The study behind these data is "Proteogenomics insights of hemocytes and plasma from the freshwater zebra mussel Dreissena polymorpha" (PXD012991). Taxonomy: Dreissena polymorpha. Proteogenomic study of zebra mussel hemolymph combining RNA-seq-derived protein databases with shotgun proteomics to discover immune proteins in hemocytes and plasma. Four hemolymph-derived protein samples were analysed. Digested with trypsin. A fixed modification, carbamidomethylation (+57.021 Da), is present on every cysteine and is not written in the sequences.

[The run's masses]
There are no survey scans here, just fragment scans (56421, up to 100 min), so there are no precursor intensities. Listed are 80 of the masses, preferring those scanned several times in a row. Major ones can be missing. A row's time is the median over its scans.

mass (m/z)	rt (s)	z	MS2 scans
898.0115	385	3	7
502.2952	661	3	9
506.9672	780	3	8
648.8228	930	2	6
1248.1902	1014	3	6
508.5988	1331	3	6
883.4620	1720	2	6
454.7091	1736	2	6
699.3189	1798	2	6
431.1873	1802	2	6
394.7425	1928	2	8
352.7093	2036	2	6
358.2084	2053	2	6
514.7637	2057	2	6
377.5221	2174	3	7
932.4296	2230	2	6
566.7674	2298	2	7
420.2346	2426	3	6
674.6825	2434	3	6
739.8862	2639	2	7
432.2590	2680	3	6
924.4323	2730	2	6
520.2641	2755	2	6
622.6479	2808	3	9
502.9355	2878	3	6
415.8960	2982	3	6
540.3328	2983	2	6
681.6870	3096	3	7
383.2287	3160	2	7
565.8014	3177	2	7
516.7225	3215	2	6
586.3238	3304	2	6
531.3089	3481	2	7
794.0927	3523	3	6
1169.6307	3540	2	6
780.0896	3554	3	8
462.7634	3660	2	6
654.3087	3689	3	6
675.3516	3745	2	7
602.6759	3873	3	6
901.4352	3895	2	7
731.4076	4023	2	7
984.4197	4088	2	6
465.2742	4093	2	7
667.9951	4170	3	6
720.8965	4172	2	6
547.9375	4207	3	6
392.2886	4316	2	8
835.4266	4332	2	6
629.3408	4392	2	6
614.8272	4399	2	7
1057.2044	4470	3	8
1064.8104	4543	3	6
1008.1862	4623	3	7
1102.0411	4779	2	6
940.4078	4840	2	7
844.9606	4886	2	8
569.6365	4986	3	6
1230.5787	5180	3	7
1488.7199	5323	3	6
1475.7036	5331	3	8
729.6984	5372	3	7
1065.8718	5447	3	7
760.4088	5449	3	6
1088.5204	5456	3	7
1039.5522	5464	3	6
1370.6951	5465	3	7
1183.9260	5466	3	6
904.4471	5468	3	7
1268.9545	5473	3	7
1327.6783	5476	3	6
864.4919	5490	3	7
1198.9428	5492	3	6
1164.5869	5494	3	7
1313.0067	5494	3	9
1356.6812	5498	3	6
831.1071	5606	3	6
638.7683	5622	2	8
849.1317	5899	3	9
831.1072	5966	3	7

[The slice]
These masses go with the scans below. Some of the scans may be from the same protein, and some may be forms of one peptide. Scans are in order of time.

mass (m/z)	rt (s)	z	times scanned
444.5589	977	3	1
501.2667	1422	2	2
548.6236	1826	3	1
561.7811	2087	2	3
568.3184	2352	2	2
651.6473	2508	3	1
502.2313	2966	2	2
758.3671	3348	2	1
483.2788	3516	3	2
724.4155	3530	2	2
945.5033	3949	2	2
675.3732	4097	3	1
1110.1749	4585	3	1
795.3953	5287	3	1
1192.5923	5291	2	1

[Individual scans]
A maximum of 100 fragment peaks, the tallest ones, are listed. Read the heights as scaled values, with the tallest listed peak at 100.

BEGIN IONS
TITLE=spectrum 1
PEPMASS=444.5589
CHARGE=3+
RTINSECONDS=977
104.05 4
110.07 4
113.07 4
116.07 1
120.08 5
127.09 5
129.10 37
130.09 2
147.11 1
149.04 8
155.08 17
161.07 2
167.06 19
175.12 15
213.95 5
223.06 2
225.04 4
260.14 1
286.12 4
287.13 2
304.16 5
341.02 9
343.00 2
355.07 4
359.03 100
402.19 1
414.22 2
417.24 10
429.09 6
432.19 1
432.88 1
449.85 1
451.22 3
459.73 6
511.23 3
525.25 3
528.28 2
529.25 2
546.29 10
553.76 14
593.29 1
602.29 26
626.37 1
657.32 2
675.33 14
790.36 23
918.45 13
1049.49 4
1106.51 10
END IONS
Ranked matches:
* KPGMKDEELER: 0.99
Fragment matches:
  104.05 imm M
  127.09 int. PG-CO
  155.08 int. PG
  175.12 y1
  260.14 int. MK
  286.12 int. PGM
  287.13 y2-NH3
  304.16 y2
  414.22 b4
  417.24 y3
  432.19 int. GMKD
  451.22 y7-NH3++
  459.73 y7++
  525.25 y8++
  528.28 y4-H2O
  546.29 y4
  553.76 y9++
  593.29 y10-H2O++
  602.29 y10++
  657.32 y5-H2O
  675.33 y5
  790.36 y6
  918.45 y7
  1049.49 y8
  1106.51 y9

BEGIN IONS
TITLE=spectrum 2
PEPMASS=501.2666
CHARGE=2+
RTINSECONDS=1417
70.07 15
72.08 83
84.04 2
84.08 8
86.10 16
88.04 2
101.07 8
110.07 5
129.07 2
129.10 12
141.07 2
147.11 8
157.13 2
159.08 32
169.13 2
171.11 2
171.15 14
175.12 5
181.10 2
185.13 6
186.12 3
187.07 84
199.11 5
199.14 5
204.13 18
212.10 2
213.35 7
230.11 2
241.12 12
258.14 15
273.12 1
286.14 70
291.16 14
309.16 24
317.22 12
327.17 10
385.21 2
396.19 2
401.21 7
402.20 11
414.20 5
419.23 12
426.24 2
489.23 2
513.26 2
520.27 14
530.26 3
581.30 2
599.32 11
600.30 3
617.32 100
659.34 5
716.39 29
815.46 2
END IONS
Ranked matches:
* DAVVPTQSGK: 0.99
Fragment matches:
  70.07 imm P
  72.08 imm V
  84.04 imm Q-NH3
  84.08 imm K-NH3
  88.04 a1
  101.07 imm Q
  129.10 y1-H2O
  147.11 y1
  159.08 a2
  171.11 int. AV
  171.15 int. VV-CO
  181.10 int. PT-H2O
  186.12 y2-H2O
  187.07 b2
  199.11 int. PT
  199.14 int. VV
  204.13 y2
  212.10 int. TQ-H2O
  230.11 int. TQ
  258.14 a3
  273.12 int. QSG
  286.14 b3
  291.16 y3
  309.16 y6++
  327.17 int. PTQ
  385.21 b4
  401.21 y4-H2O
  402.20 y4-NH3
  414.20 int. PTQS
  419.23 y4
  426.24 int. VPTQ
  520.27 y5
  599.32 y6-H2O
  600.30 y6-NH3
  617.32 y6
  716.39 y7
  815.46 y8

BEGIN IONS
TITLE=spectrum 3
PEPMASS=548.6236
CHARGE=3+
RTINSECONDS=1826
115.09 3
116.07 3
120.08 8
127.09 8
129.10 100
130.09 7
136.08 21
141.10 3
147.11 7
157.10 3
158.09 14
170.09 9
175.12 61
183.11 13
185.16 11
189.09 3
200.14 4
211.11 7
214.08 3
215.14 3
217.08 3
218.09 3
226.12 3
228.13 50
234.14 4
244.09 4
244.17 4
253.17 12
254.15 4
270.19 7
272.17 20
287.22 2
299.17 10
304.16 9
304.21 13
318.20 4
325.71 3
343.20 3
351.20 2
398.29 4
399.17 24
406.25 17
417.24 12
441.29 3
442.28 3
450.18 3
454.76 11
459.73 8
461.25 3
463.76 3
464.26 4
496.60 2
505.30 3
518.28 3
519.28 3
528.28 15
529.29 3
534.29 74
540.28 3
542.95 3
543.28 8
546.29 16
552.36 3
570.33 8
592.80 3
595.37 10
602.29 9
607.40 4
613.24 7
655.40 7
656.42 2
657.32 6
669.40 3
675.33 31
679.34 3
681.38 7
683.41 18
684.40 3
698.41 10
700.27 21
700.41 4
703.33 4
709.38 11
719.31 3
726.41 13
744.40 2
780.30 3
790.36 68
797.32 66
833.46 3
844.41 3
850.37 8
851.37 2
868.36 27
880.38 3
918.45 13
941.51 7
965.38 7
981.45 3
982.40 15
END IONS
Compared with scan 1, the neutral mass is about 312.19 Da heavier. The peaks in common include that scan's y2, y3, y4, y5, y6, y7, y7++ and y10++. Moved by the same mass: that scan's b4 to 726.41 (b6 here).
Ranked matches:
* LRK(carb)PGMKDEELER: 0.90
Fragment matches:
  127.09 b2-NH3++
  158.09 y1-NH3
  175.12 y1
  253.17 b2-NH3
  270.19 b2
  304.16 y2
  417.24 y3
  441.29 b3
  459.73 y7++
  528.28 y4-H2O
  542.95 parent-NH3+++
  546.29 y4
  595.37 b5
  602.29 y10++
  657.32 y5-H2O
  675.33 y5
  698.41 a6
  709.38 b6-NH3
  726.41 b6
  790.36 y6
  918.45 y7

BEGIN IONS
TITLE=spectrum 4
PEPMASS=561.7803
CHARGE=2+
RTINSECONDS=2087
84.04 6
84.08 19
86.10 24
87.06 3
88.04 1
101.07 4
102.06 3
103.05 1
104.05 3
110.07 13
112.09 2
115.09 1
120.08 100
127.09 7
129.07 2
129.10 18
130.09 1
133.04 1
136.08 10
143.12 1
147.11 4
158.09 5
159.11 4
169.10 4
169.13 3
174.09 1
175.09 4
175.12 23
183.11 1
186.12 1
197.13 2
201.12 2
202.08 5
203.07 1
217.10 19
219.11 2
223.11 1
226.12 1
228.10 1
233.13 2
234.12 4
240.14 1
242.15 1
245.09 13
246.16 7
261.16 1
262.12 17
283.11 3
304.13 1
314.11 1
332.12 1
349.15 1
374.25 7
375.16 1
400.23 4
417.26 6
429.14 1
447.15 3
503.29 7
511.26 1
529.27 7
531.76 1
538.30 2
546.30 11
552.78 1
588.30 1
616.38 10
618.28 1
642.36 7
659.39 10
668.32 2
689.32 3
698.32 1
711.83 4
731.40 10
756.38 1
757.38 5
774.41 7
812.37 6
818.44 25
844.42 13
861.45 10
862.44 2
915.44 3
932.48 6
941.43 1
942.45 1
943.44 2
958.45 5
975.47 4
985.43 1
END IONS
Ranked matches:
* FNSDLEK(carb)AR: 0.90
Fragment matches:
  84.04 imm E-H2O
  86.10 imm L/I
  87.06 imm N
  88.04 imm D
  102.06 imm E
  112.09 imm R-NH3
  120.08 imm F
  158.09 y1-NH3
  174.09 int. NS-CO
  175.12 y1
  202.08 int. NS
  203.07 int. SD
  234.12 a2
  245.09 b2-NH3
  246.16 y2
  262.12 b2
  332.12 b3-NH3
  349.15 b3
  400.23 y3-NH3
  417.26 y3
  447.15 b4-NH3
  529.27 y4-NH3
  546.30 y4
  552.78 parent-H2O++
  642.36 y5-NH3
  659.39 y5
  757.38 y6-NH3
  774.41 y6
  844.42 y7-NH3
  861.45 y7
  958.45 y8-NH3
  975.47 y8

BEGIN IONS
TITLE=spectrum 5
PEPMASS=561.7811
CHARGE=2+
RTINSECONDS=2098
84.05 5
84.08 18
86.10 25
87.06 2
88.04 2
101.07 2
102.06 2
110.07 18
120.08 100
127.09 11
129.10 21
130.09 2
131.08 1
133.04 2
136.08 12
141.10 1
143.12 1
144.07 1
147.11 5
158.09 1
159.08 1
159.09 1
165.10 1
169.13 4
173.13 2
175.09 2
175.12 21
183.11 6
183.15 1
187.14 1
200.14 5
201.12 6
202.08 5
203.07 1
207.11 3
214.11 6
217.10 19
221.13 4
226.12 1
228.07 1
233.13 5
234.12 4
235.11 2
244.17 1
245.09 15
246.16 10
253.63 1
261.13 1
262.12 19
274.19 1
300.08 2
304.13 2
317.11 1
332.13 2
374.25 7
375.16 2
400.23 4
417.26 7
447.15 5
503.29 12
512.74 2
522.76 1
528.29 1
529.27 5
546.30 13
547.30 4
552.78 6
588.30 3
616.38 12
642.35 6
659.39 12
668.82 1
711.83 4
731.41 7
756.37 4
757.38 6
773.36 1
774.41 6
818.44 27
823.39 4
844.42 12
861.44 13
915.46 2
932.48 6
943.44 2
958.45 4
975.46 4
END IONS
The same precursor as scan 4 and at about the same time. Shared peaks include scan 4's b2, y1, y2, y3, y4, y5, y6 and y7.
Ranked matches:
* FNSDLEK(carb)AR: 0.90
Fragment matches:
  84.05 imm E-H2O
  86.10 imm L/I
  87.06 imm N
  88.04 imm D
  102.06 imm E
  120.08 imm F
  158.09 y1-NH3
  175.12 y1
  202.08 int. NS
  203.07 int. SD
  234.12 a2
  245.09 b2-NH3
  246.16 y2
  262.12 b2
  317.11 int. NSD
  332.13 b3-NH3
  400.23 y3-NH3
  417.26 y3
  447.15 b4-NH3
  528.29 y4-H2O
  529.27 y4-NH3
  546.30 y4
  552.78 parent-H2O++
  642.35 y5-NH3
  659.39 y5
  757.38 y6-NH3
  774.41 y6
  844.42 y7-NH3
  861.44 y7
  958.45 y8-NH3

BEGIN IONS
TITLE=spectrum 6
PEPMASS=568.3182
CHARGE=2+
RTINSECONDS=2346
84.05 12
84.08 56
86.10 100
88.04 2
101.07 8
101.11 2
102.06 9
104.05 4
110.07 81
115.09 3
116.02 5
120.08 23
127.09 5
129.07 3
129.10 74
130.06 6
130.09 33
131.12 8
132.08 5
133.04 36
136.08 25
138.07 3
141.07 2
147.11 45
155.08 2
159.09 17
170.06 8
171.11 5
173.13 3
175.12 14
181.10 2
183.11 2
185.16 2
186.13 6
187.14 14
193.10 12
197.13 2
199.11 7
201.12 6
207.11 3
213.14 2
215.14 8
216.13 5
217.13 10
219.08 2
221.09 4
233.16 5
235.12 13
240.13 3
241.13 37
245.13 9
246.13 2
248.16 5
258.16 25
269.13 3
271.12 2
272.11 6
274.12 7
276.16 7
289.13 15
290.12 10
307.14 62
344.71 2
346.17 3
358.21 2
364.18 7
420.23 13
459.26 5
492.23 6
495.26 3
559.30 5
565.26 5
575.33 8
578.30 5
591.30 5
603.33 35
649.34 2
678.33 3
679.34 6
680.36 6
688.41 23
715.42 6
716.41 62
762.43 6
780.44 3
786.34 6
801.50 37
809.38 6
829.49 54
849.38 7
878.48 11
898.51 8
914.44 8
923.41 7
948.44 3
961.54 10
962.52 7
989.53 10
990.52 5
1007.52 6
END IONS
Ranked matches:
* TRPTFILCK: 0.99
Fragment matches:
  84.08 imm K-NH3
  86.10 imm L/I
  101.11 imm K
  120.08 imm F
  129.10 y1-H2O
  130.09 y1-NH3
  133.04 imm C(cam)
  147.11 y1
  171.11 int. PT-CO
  181.10 int. PT-H2O
  199.11 int. PT
  241.13 b2-NH3
  246.13 int. LC-CO
  258.16 b2
  274.12 int. LC
  289.13 y2-H2O
  290.12 y2-NH3
  307.14 y2
  346.17 int. PTF
  420.23 y3
  459.26 int. PTFI
  495.26 b8++
  575.33 a5
  603.33 b5
  688.41 a6
  716.41 b6
  801.50 a7
  829.49 b7
  878.48 y7
  989.53 b8

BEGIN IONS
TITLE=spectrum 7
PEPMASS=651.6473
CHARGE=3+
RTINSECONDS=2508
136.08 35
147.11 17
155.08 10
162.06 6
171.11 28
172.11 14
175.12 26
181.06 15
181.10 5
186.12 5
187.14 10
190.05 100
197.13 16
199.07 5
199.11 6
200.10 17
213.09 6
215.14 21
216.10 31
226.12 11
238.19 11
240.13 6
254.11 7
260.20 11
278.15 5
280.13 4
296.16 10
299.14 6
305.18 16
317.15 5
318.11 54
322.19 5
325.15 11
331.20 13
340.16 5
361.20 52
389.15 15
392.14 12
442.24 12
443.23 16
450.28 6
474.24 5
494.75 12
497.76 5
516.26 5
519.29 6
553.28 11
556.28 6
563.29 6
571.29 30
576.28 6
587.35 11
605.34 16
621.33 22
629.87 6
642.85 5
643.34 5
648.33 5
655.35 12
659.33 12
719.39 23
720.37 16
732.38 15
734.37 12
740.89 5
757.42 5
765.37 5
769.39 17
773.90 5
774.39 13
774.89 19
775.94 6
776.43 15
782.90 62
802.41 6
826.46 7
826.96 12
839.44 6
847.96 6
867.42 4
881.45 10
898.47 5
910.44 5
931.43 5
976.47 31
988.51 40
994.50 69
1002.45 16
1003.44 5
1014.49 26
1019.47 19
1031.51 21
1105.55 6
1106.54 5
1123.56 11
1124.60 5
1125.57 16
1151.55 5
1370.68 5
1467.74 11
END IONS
Ranked matches:
* (ac)-M(ox)QAPPTFQPQNVNHGTK: 0.99
Fragment matches:
  147.11 y1
  162.06 a1
  190.05 b1
  254.11 b2-CH4SO
  278.15 int. PPT-H2O
  296.16 int. PPT
  305.18 y3
  318.11 b2
  325.15 b3-CH4SO
  340.16 int. PQN
  389.15 b3
  442.24 y4
  443.23 int. PPTF
  497.76 y9++
  553.28 y10-NH3++
  556.28 y5
  571.29 int. PPTFQ
  655.35 y6
  734.37 y13++
  769.39 y7
  773.90 y14-H2O++
  774.39 y14-NH3++
  774.89 y14-NH3++ 13C
  782.90 y14++
  994.50 y9
  1105.55 y10-NH3
  1370.68 y12
  1467.74 y13

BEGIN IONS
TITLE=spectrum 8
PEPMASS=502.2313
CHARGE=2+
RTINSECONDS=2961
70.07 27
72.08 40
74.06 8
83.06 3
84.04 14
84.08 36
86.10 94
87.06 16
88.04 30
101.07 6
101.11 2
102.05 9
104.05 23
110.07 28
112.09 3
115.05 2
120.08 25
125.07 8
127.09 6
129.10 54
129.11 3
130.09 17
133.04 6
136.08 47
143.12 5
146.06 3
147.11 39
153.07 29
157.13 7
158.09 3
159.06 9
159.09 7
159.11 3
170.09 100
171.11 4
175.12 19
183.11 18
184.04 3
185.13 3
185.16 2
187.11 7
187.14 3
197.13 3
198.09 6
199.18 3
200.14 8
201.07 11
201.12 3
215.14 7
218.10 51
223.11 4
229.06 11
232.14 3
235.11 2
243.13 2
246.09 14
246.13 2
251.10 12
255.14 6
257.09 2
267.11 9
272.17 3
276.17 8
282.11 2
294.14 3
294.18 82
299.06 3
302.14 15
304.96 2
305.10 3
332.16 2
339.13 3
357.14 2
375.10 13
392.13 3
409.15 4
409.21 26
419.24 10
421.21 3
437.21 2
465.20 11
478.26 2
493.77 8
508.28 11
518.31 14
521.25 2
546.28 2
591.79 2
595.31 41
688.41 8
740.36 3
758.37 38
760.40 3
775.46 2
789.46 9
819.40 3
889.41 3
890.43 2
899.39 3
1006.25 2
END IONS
Ranked matches:
* NMYSVDFK: 0.99
Fragment matches:
  72.08 imm V
  84.08 imm K-NH3
  87.06 a1
  88.04 imm D
  101.11 imm K
  104.05 imm M
  120.08 imm F
  129.10 y1-H2O
  130.09 y1-NH3
  136.08 imm Y
  147.11 y1
  218.10 a2
  229.06 b2-NH3
  246.09 b2
  246.13 y4-NH3++
  276.17 y2-H2O
  294.18 y2
  302.14 int. SVD
  392.13 b3-NH3
  409.15 b3
  409.21 y3
  465.20 int. YSVD
  508.28 y4
  595.31 y5
  740.36 y6-H2O
  758.37 y6
  889.41 y7

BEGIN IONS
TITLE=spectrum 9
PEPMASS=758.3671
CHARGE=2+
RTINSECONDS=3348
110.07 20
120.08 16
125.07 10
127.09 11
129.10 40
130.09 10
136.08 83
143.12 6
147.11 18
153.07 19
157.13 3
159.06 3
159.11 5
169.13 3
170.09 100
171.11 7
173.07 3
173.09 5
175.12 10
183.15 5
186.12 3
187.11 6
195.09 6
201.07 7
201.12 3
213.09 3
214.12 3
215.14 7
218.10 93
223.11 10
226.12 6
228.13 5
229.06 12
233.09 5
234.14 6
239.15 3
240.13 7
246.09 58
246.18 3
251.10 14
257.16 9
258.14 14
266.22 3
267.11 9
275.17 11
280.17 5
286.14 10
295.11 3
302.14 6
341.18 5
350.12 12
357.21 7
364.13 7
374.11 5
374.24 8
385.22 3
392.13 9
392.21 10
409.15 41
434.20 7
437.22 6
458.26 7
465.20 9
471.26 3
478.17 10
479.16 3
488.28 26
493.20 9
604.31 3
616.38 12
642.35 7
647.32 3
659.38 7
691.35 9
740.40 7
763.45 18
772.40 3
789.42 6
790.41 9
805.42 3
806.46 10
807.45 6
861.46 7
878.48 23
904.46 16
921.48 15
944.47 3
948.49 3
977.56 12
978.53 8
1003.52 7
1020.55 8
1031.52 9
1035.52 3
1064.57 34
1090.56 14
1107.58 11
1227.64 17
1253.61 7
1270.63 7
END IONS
Against scan 8, the neutral mass is about 512.27 Da heavier. The peaks in common include scan 8's b2, b3 and y1. Moved by the same mass: scan 8's y2 to 806.46 (y6 here), y3 to 921.48 (y7 here), y4 to 1020.55 (y8 here), y5 to 1107.58 (y9 here), y6 to 1270.63 (y10 here).
Ranked matches:
* NMYSVDFK(carb)NVQK: 0.90
Fragment matches:
  120.08 imm F
  129.10 y1-H2O
  130.09 y1-NH3
  136.08 imm Y
  147.11 y1
  159.11 int. SV-CO
  186.12 int. NV-CO
  187.11 int. SV
  214.12 int. NV
  218.10 a2
  223.11 int. YS-CO
  228.13 int. VQ
  229.06 b2-NH3
  233.09 int. YS-H2O
  246.09 b2
  251.10 int. YS
  257.16 y2-H2O
  258.14 y2-NH3
  267.11 int. MY-CO
  275.17 y2
  295.11 int. MY
  302.14 int. SVD
  357.21 y3-NH3
  374.24 y3
  392.13 b3-NH3
  409.15 b3
  434.20 int. DFK(carb)
  471.26 y4-NH3
  478.17 b4-H2O
  479.16 b4-NH3
  488.28 y4
  642.35 y5-NH3
  659.38 y5
  789.42 y6-NH3
  806.46 y6
  904.46 y7-NH3
  921.48 y7
  1003.52 y8-NH3
  1020.55 y8
  1090.56 y9-NH3
  1107.58 y9
  1253.61 y10-NH3
  1270.63 y10

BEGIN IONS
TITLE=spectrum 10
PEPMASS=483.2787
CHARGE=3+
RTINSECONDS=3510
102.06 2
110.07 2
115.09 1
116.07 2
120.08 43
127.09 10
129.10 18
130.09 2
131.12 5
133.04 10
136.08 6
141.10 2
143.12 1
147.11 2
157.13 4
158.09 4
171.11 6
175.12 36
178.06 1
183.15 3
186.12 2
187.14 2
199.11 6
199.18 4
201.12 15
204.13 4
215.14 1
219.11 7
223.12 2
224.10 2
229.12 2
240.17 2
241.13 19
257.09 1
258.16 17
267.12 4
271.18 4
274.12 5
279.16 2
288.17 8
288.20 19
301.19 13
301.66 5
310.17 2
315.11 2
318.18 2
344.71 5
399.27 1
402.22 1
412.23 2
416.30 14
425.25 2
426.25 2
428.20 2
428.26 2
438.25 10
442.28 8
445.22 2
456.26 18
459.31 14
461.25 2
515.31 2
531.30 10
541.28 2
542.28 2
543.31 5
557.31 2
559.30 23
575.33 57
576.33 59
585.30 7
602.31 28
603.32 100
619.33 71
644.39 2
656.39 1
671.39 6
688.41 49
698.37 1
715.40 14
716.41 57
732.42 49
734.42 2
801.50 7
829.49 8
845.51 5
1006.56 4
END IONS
Compared with scan 6, the neutral mass is about 312.19 Da heavier. Recurring here: scan 6's b2, b5, b6 and b7. Shifted by that mass: scan 6's y1 to 459.31 (y3 here), y2 to 619.33 (y4 here), y3 to 732.42 (y5 here).
Ranked matches:
* TRPTFILCK(carb)LR: 0.90
Fragment matches:
  120.08 imm F
  133.04 imm C(cam)
  158.09 y1-NH3
  171.11 int. PT-CO
  175.12 y1
  199.11 int. PT
  241.13 b2-NH3
  258.16 b2
  271.18 y2-NH3
  274.12 int. LC
  288.20 y2
  301.66 y4-NH3++
  310.17 y4++
  428.26 a4
  438.25 b4-H2O
  442.28 y3-NH3
  445.22 int. LCK(carb)
  456.26 b4
  459.31 y3
  575.33 a5
  602.31 y4-NH3
  603.32 b5
  619.33 y4
  688.41 a6
  715.40 y5-NH3
  716.41 b6
  732.42 y5
  801.50 a7
  829.49 b7
  845.51 y6

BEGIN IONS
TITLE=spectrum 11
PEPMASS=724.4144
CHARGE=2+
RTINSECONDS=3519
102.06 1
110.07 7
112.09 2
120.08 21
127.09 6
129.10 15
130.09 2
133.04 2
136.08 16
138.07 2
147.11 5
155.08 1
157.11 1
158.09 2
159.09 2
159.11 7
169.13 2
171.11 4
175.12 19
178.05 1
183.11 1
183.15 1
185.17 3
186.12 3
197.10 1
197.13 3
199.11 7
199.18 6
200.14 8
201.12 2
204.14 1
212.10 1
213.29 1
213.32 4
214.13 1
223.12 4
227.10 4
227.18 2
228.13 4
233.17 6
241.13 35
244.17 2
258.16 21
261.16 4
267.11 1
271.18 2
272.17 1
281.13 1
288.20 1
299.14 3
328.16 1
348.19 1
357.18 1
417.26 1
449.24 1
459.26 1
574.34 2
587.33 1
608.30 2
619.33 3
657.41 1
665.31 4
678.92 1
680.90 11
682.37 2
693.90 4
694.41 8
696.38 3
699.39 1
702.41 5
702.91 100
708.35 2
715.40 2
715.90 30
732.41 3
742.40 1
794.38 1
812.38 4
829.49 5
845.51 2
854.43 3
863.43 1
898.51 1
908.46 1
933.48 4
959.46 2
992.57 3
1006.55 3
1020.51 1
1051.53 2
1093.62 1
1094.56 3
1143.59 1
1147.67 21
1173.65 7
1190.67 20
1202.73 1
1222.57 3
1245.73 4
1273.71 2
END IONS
Same neutral mass as scan 10, in a different charge state and at about the same time. The peaks in common include scan 10's b2, b7, y1, y2, y4 and y6.
Ranked matches:
* TRPTFILCK(carb)LR: 0.90
Fragment matches:
  112.09 imm R-NH3
  120.08 imm F
  133.04 imm C(cam)
  157.11 y1-H2O
  158.09 y1-NH3
  175.12 y1
  241.13 b2-NH3
  258.16 b2
  271.18 y2-NH3
  288.20 y2
  587.33 y9-NH3++
  619.33 y4
  699.39 b6-NH3
  715.40 parent-H2O++
  715.90 parent-NH3++
  829.49 b7
  845.51 y6
  992.57 y7
  1093.62 y8
  1143.59 b9-NH3
  1173.65 y9-NH3
  1190.67 y9
  1273.71 b10

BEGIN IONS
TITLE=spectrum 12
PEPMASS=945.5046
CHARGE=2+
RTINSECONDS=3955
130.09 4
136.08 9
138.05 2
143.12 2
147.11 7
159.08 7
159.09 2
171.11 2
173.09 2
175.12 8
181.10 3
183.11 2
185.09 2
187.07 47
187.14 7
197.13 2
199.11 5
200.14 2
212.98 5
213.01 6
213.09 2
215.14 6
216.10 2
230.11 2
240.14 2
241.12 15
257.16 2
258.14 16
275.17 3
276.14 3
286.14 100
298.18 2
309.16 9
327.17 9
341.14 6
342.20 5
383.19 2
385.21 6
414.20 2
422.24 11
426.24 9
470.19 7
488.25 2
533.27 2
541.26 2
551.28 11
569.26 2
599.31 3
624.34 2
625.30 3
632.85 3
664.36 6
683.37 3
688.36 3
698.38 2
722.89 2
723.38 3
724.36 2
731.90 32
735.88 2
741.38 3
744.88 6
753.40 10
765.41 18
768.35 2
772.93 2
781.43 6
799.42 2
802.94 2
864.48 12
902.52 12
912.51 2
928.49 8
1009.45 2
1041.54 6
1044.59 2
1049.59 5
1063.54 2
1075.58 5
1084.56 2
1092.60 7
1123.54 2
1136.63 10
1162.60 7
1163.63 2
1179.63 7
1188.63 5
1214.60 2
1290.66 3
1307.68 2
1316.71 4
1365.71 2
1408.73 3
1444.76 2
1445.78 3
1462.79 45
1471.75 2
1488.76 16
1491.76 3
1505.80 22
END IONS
Against scan 2, this peptide measures about 888.48 Da heavier. Recurring here: scan 2's b2, b3, b4 and y1. Shifted by that mass: scan 2's y2 to 1092.60 (y9 here), y3 to 1179.63 (y10 here), y4 to 1307.68 (y11 here), y5 to 1408.73 (y12 here), y6 to 1505.80 (y13 here).
Ranked matches:
* DAVVPTQSGK(carb)VTLEFQK: 0.90
Fragment matches:
  130.09 y1-NH3
  143.12 int. AV-CO
  147.11 y1
  159.08 a2
  171.11 int. AV
  181.10 int. PT-H2O
  187.07 b2
  187.14 int. TL-CO
  197.13 int. VP
  199.11 int. PT
  215.14 int. TL
  216.10 int. QS
  230.11 int. TQ
  257.16 y2-H2O
  258.14 a3
  275.17 y2
  276.14 int. FQ
  286.14 b3
  298.18 int. VPT
  309.16 int. PTQ-H2O
  327.17 int. PTQ
  385.21 b4
  414.20 int. PTQS
  422.24 y3
  533.27 y4-H2O
  551.28 y4
  664.36 y5
  744.88 y13-NH3++
  753.40 y13++
  765.41 y6
  799.42 b15-H2O++
  802.94 y14++
  864.48 y7
  1075.58 y9-NH3
  1092.60 y9
  1162.60 y10-NH3
  1179.63 y10
  1290.66 y11-NH3
  1307.68 y11
  1408.73 y12
  1488.76 y13-NH3
  1505.80 y13

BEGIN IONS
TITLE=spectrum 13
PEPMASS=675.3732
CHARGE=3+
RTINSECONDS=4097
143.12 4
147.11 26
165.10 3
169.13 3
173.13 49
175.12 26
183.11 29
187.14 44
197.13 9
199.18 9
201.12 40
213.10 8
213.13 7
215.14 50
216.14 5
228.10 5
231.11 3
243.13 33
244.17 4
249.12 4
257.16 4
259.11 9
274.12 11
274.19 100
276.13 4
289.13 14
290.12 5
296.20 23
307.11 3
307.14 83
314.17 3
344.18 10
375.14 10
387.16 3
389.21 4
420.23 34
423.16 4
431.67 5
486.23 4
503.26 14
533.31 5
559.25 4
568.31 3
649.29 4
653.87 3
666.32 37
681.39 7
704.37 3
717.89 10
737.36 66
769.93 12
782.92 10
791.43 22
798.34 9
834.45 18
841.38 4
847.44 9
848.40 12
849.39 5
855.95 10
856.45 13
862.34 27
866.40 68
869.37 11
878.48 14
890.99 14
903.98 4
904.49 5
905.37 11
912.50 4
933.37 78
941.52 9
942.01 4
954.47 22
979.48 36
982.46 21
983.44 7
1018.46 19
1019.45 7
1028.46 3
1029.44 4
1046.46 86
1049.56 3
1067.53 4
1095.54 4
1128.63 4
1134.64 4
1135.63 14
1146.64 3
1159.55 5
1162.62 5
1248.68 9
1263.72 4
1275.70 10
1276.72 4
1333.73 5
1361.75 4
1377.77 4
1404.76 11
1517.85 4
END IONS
Against scan 6, the neutral mass is about 888.48 Da heavier. Recurring here: that scan's y1, y2, y3 and y7. Moved by the same mass: that scan's b2 to 1146.64 (b9 here).
Ranked matches:
* VTLEFQK(carb)TRPTFILCK: 0.90
Fragment matches:
  147.11 y1
  173.13 a2
  183.11 b2-H2O
  201.12 b2
  289.13 y2-H2O
  290.12 y2-NH3
  296.20 b3-H2O
  307.14 y2
  344.18 int. TLE
  420.23 y3
  533.31 y4
  568.31 y9++
  653.87 y10++
  717.89 y11++
  782.92 y12-NH3++
  791.43 y12++
  847.44 y13-NH3++
  855.95 y13++
  856.45 y13++ 13C
  878.48 y7
  903.98 y14-NH3++
  904.49 y14-NH3++ 13C
  912.50 y14++
  1128.63 b9-H2O
  1135.63 y9
  1146.64 b9

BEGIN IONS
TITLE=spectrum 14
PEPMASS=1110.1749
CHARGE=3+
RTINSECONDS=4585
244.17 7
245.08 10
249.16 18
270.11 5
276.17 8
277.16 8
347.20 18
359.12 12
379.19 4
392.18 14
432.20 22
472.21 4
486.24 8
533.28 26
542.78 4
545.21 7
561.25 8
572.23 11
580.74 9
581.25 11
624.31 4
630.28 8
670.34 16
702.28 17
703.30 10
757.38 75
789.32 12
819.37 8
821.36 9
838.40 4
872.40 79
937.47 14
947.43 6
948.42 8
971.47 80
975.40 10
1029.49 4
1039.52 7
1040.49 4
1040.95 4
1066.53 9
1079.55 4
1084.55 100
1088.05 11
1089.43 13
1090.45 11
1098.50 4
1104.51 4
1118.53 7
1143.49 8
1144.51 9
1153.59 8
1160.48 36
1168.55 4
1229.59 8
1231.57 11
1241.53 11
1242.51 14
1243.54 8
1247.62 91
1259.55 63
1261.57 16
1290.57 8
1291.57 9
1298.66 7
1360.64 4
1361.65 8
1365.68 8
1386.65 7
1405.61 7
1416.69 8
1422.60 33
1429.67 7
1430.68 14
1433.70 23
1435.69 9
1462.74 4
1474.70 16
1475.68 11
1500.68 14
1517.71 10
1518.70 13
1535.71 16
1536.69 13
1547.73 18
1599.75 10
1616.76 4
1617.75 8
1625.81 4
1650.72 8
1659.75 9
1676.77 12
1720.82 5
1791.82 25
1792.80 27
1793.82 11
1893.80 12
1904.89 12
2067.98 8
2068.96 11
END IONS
Ranked matches:
* GTEYNHSWNAVYIDENWYLVDSHWATR at M+2: 0.99
Fragment matches:
  245.08 int. DE
  249.16 int. YI-CO
  270.11 b3-H2O
  276.17 y2
  277.16 int. YI
  347.20 y3
  359.12 int. DEN
  379.19 y6++
  392.18 int. YID
  472.21 int. IDEN
  486.24 y8++
  533.28 y4
  542.78 y9++
  572.23 b10-NH3++
  580.74 b10++
  581.25 b10++ 13C
  624.31 y10++
  630.28 b11++
  670.34 y5
  702.28 b6
  703.30 b12-NH3++
  757.38 y6
  789.32 b7
  872.40 y7
  971.47 y8
  975.40 b8
  1066.53 y9-H2O
  1084.55 y9
  1089.43 b9
  1160.48 b10
  1229.59 y10-H2O
  1241.53 b11-H2O
  1242.51 b11-NH3
  1247.62 y10
  1259.55 b11
  1416.69 y11-NH3
  1422.60 b12
  1429.67 y23-H2O++
  1433.70 y11
  1517.71 b13-H2O
  1518.70 b13-H2O 13C
  1535.71 b13
  1547.73 y12
  1650.72 b14
  1659.75 y13-NH3
  1676.77 y13
  1791.82 y14
  1893.80 b16
  1904.89 y15
  2067.98 y16

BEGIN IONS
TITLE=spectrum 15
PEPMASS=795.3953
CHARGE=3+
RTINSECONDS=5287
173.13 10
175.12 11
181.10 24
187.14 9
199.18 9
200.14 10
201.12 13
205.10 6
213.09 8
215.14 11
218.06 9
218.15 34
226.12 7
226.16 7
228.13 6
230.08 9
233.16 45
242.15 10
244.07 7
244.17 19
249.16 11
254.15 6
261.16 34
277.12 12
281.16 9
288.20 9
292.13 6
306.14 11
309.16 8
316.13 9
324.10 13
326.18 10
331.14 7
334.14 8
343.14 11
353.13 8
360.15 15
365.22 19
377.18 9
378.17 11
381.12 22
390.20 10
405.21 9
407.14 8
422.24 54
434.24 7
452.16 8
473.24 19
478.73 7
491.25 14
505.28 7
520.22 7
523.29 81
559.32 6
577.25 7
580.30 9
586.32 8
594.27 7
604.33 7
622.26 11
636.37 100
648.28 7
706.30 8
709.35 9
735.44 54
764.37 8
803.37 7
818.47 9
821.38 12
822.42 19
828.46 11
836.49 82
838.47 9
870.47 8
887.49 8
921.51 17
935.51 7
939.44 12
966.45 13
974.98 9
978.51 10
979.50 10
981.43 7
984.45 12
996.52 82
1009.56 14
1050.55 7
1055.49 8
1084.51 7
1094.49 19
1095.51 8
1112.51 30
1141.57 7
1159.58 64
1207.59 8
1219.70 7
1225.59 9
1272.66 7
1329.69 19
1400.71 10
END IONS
Ranked matches:
* IFETLCGYAGLYCTVLTGFAK: 0.99
Fragment matches:
  187.14 int. TL-CO
  200.14 y2-H2O
  201.12 y2-NH3
  205.10 int. GF
  215.14 int. TL
  218.06 int. CG
  218.15 y2
  233.16 a2
  242.15 int. AGL
  261.16 b2
  277.12 int. FE
  292.13 int. GYA
  306.14 int. TGF
  324.10 int. YC
  331.14 int. LCG
  365.22 y3
  377.18 int. TGFA
  378.17 int. FET
  381.12 int. CGY
  390.20 b3
  405.21 y4-NH3
  422.24 y4
  452.16 int. CGYA
  473.24 b4-H2O
  491.25 b4
  505.28 y5-H2O
  523.29 y5
  580.30 y10++
  586.32 b5-H2O
  604.33 b5
  636.37 y6
  735.44 y7
  764.37 b6
  803.37 b7-H2O
  818.47 y8-H2O
  821.38 b7
  836.49 y8
  966.45 b8-H2O
  978.51 y9-H2O
  979.50 y9-NH3
  984.45 b8
  996.52 y9
  1055.49 b9
  1084.51 a10
  1094.49 b10-H2O
  1112.51 b10
  1141.57 y10-H2O
  1159.58 y10
  1207.59 b11-H2O
  1225.59 b11
  1272.66 y11
  1329.69 y12
  1400.71 y13

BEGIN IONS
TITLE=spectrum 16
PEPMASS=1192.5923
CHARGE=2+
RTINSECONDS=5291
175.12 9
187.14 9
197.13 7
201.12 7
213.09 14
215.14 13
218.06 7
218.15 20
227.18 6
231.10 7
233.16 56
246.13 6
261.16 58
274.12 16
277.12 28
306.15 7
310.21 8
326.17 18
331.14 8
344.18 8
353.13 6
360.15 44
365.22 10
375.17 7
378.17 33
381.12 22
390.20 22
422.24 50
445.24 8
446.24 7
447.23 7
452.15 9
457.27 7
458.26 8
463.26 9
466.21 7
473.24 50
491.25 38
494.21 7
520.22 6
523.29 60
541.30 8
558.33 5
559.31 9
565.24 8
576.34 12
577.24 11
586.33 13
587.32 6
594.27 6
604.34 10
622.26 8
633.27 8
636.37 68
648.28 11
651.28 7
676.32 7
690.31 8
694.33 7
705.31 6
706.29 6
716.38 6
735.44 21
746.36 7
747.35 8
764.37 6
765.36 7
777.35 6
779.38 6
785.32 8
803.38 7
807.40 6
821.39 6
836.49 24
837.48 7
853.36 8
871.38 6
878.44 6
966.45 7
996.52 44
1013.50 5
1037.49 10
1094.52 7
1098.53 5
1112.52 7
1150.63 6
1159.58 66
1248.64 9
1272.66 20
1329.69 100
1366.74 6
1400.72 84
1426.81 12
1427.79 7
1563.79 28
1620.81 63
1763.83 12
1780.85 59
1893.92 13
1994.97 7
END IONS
The same neutral mass as scan 15, at another charge and at about the same time. The peaks in common include scan 15's y6, y7, y8, y9, y10, y11, y12 and y13.
Ranked matches:
* IFETLCGYAGLYCTVLTGFAK: 0.99
Fragment matches:
  187.14 int. TL-CO
  197.13 int. TL-H2O
  201.12 y2-NH3
  213.09 int. ET-H2O
  215.14 int. TL
  218.06 int. CG
  218.15 y2
  231.10 int. ET
  233.16 a2
  246.13 int. LC-CO
  261.16 b2
  274.12 int. LC
  277.12 int. FE
  306.15 int. TGF
  326.17 int. ETL-H2O
  331.14 int. LCG
  344.18 int. ETL
  360.15 int. FET-H2O
  365.22 y3
  375.17 int. TLC
  378.17 int. FET
  381.12 int. CGY
  390.20 b3
  422.24 y4
  463.26 a4
  473.24 b4-H2O
  491.25 b4
  494.21 int. LCGY
  523.29 y5
  586.33 b5-H2O
  604.34 b5
  636.37 y6
  735.44 y7
  746.36 b6-H2O
  764.37 b6
  803.38 b7-H2O
  821.39 b7
  836.49 y8
  966.45 b8-H2O
  996.52 y9
  1037.49 b9-H2O
  1159.58 y10
  1272.66 y11
  1329.69 y12
  1400.72 y13
  1563.79 y14
  1620.81 y15
  1780.85 y16
  1893.92 y17
  1994.97 y18

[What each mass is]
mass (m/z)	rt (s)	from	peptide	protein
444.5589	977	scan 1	KPGMKDEELER	Transglutaminase-like domain-containing protein (A0A9D4EVQ6)
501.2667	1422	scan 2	DAVVPTQSGK	Transglutaminase-like domain-containing protein (A0A9D4EVQ6)
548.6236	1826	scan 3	LRK(carb)PGMKDEELER	Transglutaminase-like domain-containing protein (A0A9D4EVQ6)
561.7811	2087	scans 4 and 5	FNSDLEK(carb)AR	Transglutaminase-like domain-containing protein (A0A9D4EVQ6)
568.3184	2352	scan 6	TRPTFILCK	Transglutaminase-like domain-containing protein (A0A9D4EVQ6)
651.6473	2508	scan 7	(ac)-M(ox)QAPPTFQPQNVNHGTK	Transglutaminase-like domain-containing protein (A0A9D4EVQ6)
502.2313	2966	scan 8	NMYSVDFK	Transglutaminase-like domain-containing protein (A0A9D4EVQ6)
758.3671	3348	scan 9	NMYSVDFK(carb)NVQK	Transglutaminase-like domain-containing protein (A0A9D4EVQ6)
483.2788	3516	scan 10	TRPTFILCK(carb)LR	Transglutaminase-like domain-containing protein (A0A9D4EVQ6)
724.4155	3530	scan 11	TRPTFILCK(carb)LR	Transglutaminase-like domain-containing protein (A0A9D4EVQ6)
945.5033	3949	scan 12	DAVVPTQSGK(carb)VTLEFQK	Transglutaminase-like domain-containing protein (A0A9D4EVQ6)
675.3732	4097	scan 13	VTLEFQK(carb)TRPTFILCK	Transglutaminase-like domain-containing protein (A0A9D4EVQ6)
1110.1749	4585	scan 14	GTEYNHSWNAVYIDENWYLVDSHWATR at M+2	Transglutaminase-like domain-containing protein (A0A9D4EVQ6)
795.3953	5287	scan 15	IFETLCGYAGLYCTVLTGFAK	Transglutaminase-like domain-containing protein (A0A9D4EVQ6)
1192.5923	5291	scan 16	IFETLCGYAGLYCTVLTGFAK	Transglutaminase-like domain-containing protein (A0A9D4EVQ6)

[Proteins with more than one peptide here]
- Scans 1, 2, 3, 4, 5, 6, 7, 8, 9, 10, 11, 12, 13, 14, 15 and 16: 13 peptides of Transglutaminase-like domain-containing protein (DPMN_165243, A0A9D4EVQ6). These scans cover residues 1-17, 69-77, 87-98, 118-138, 150-176 and 379-417 of its 1299 residues.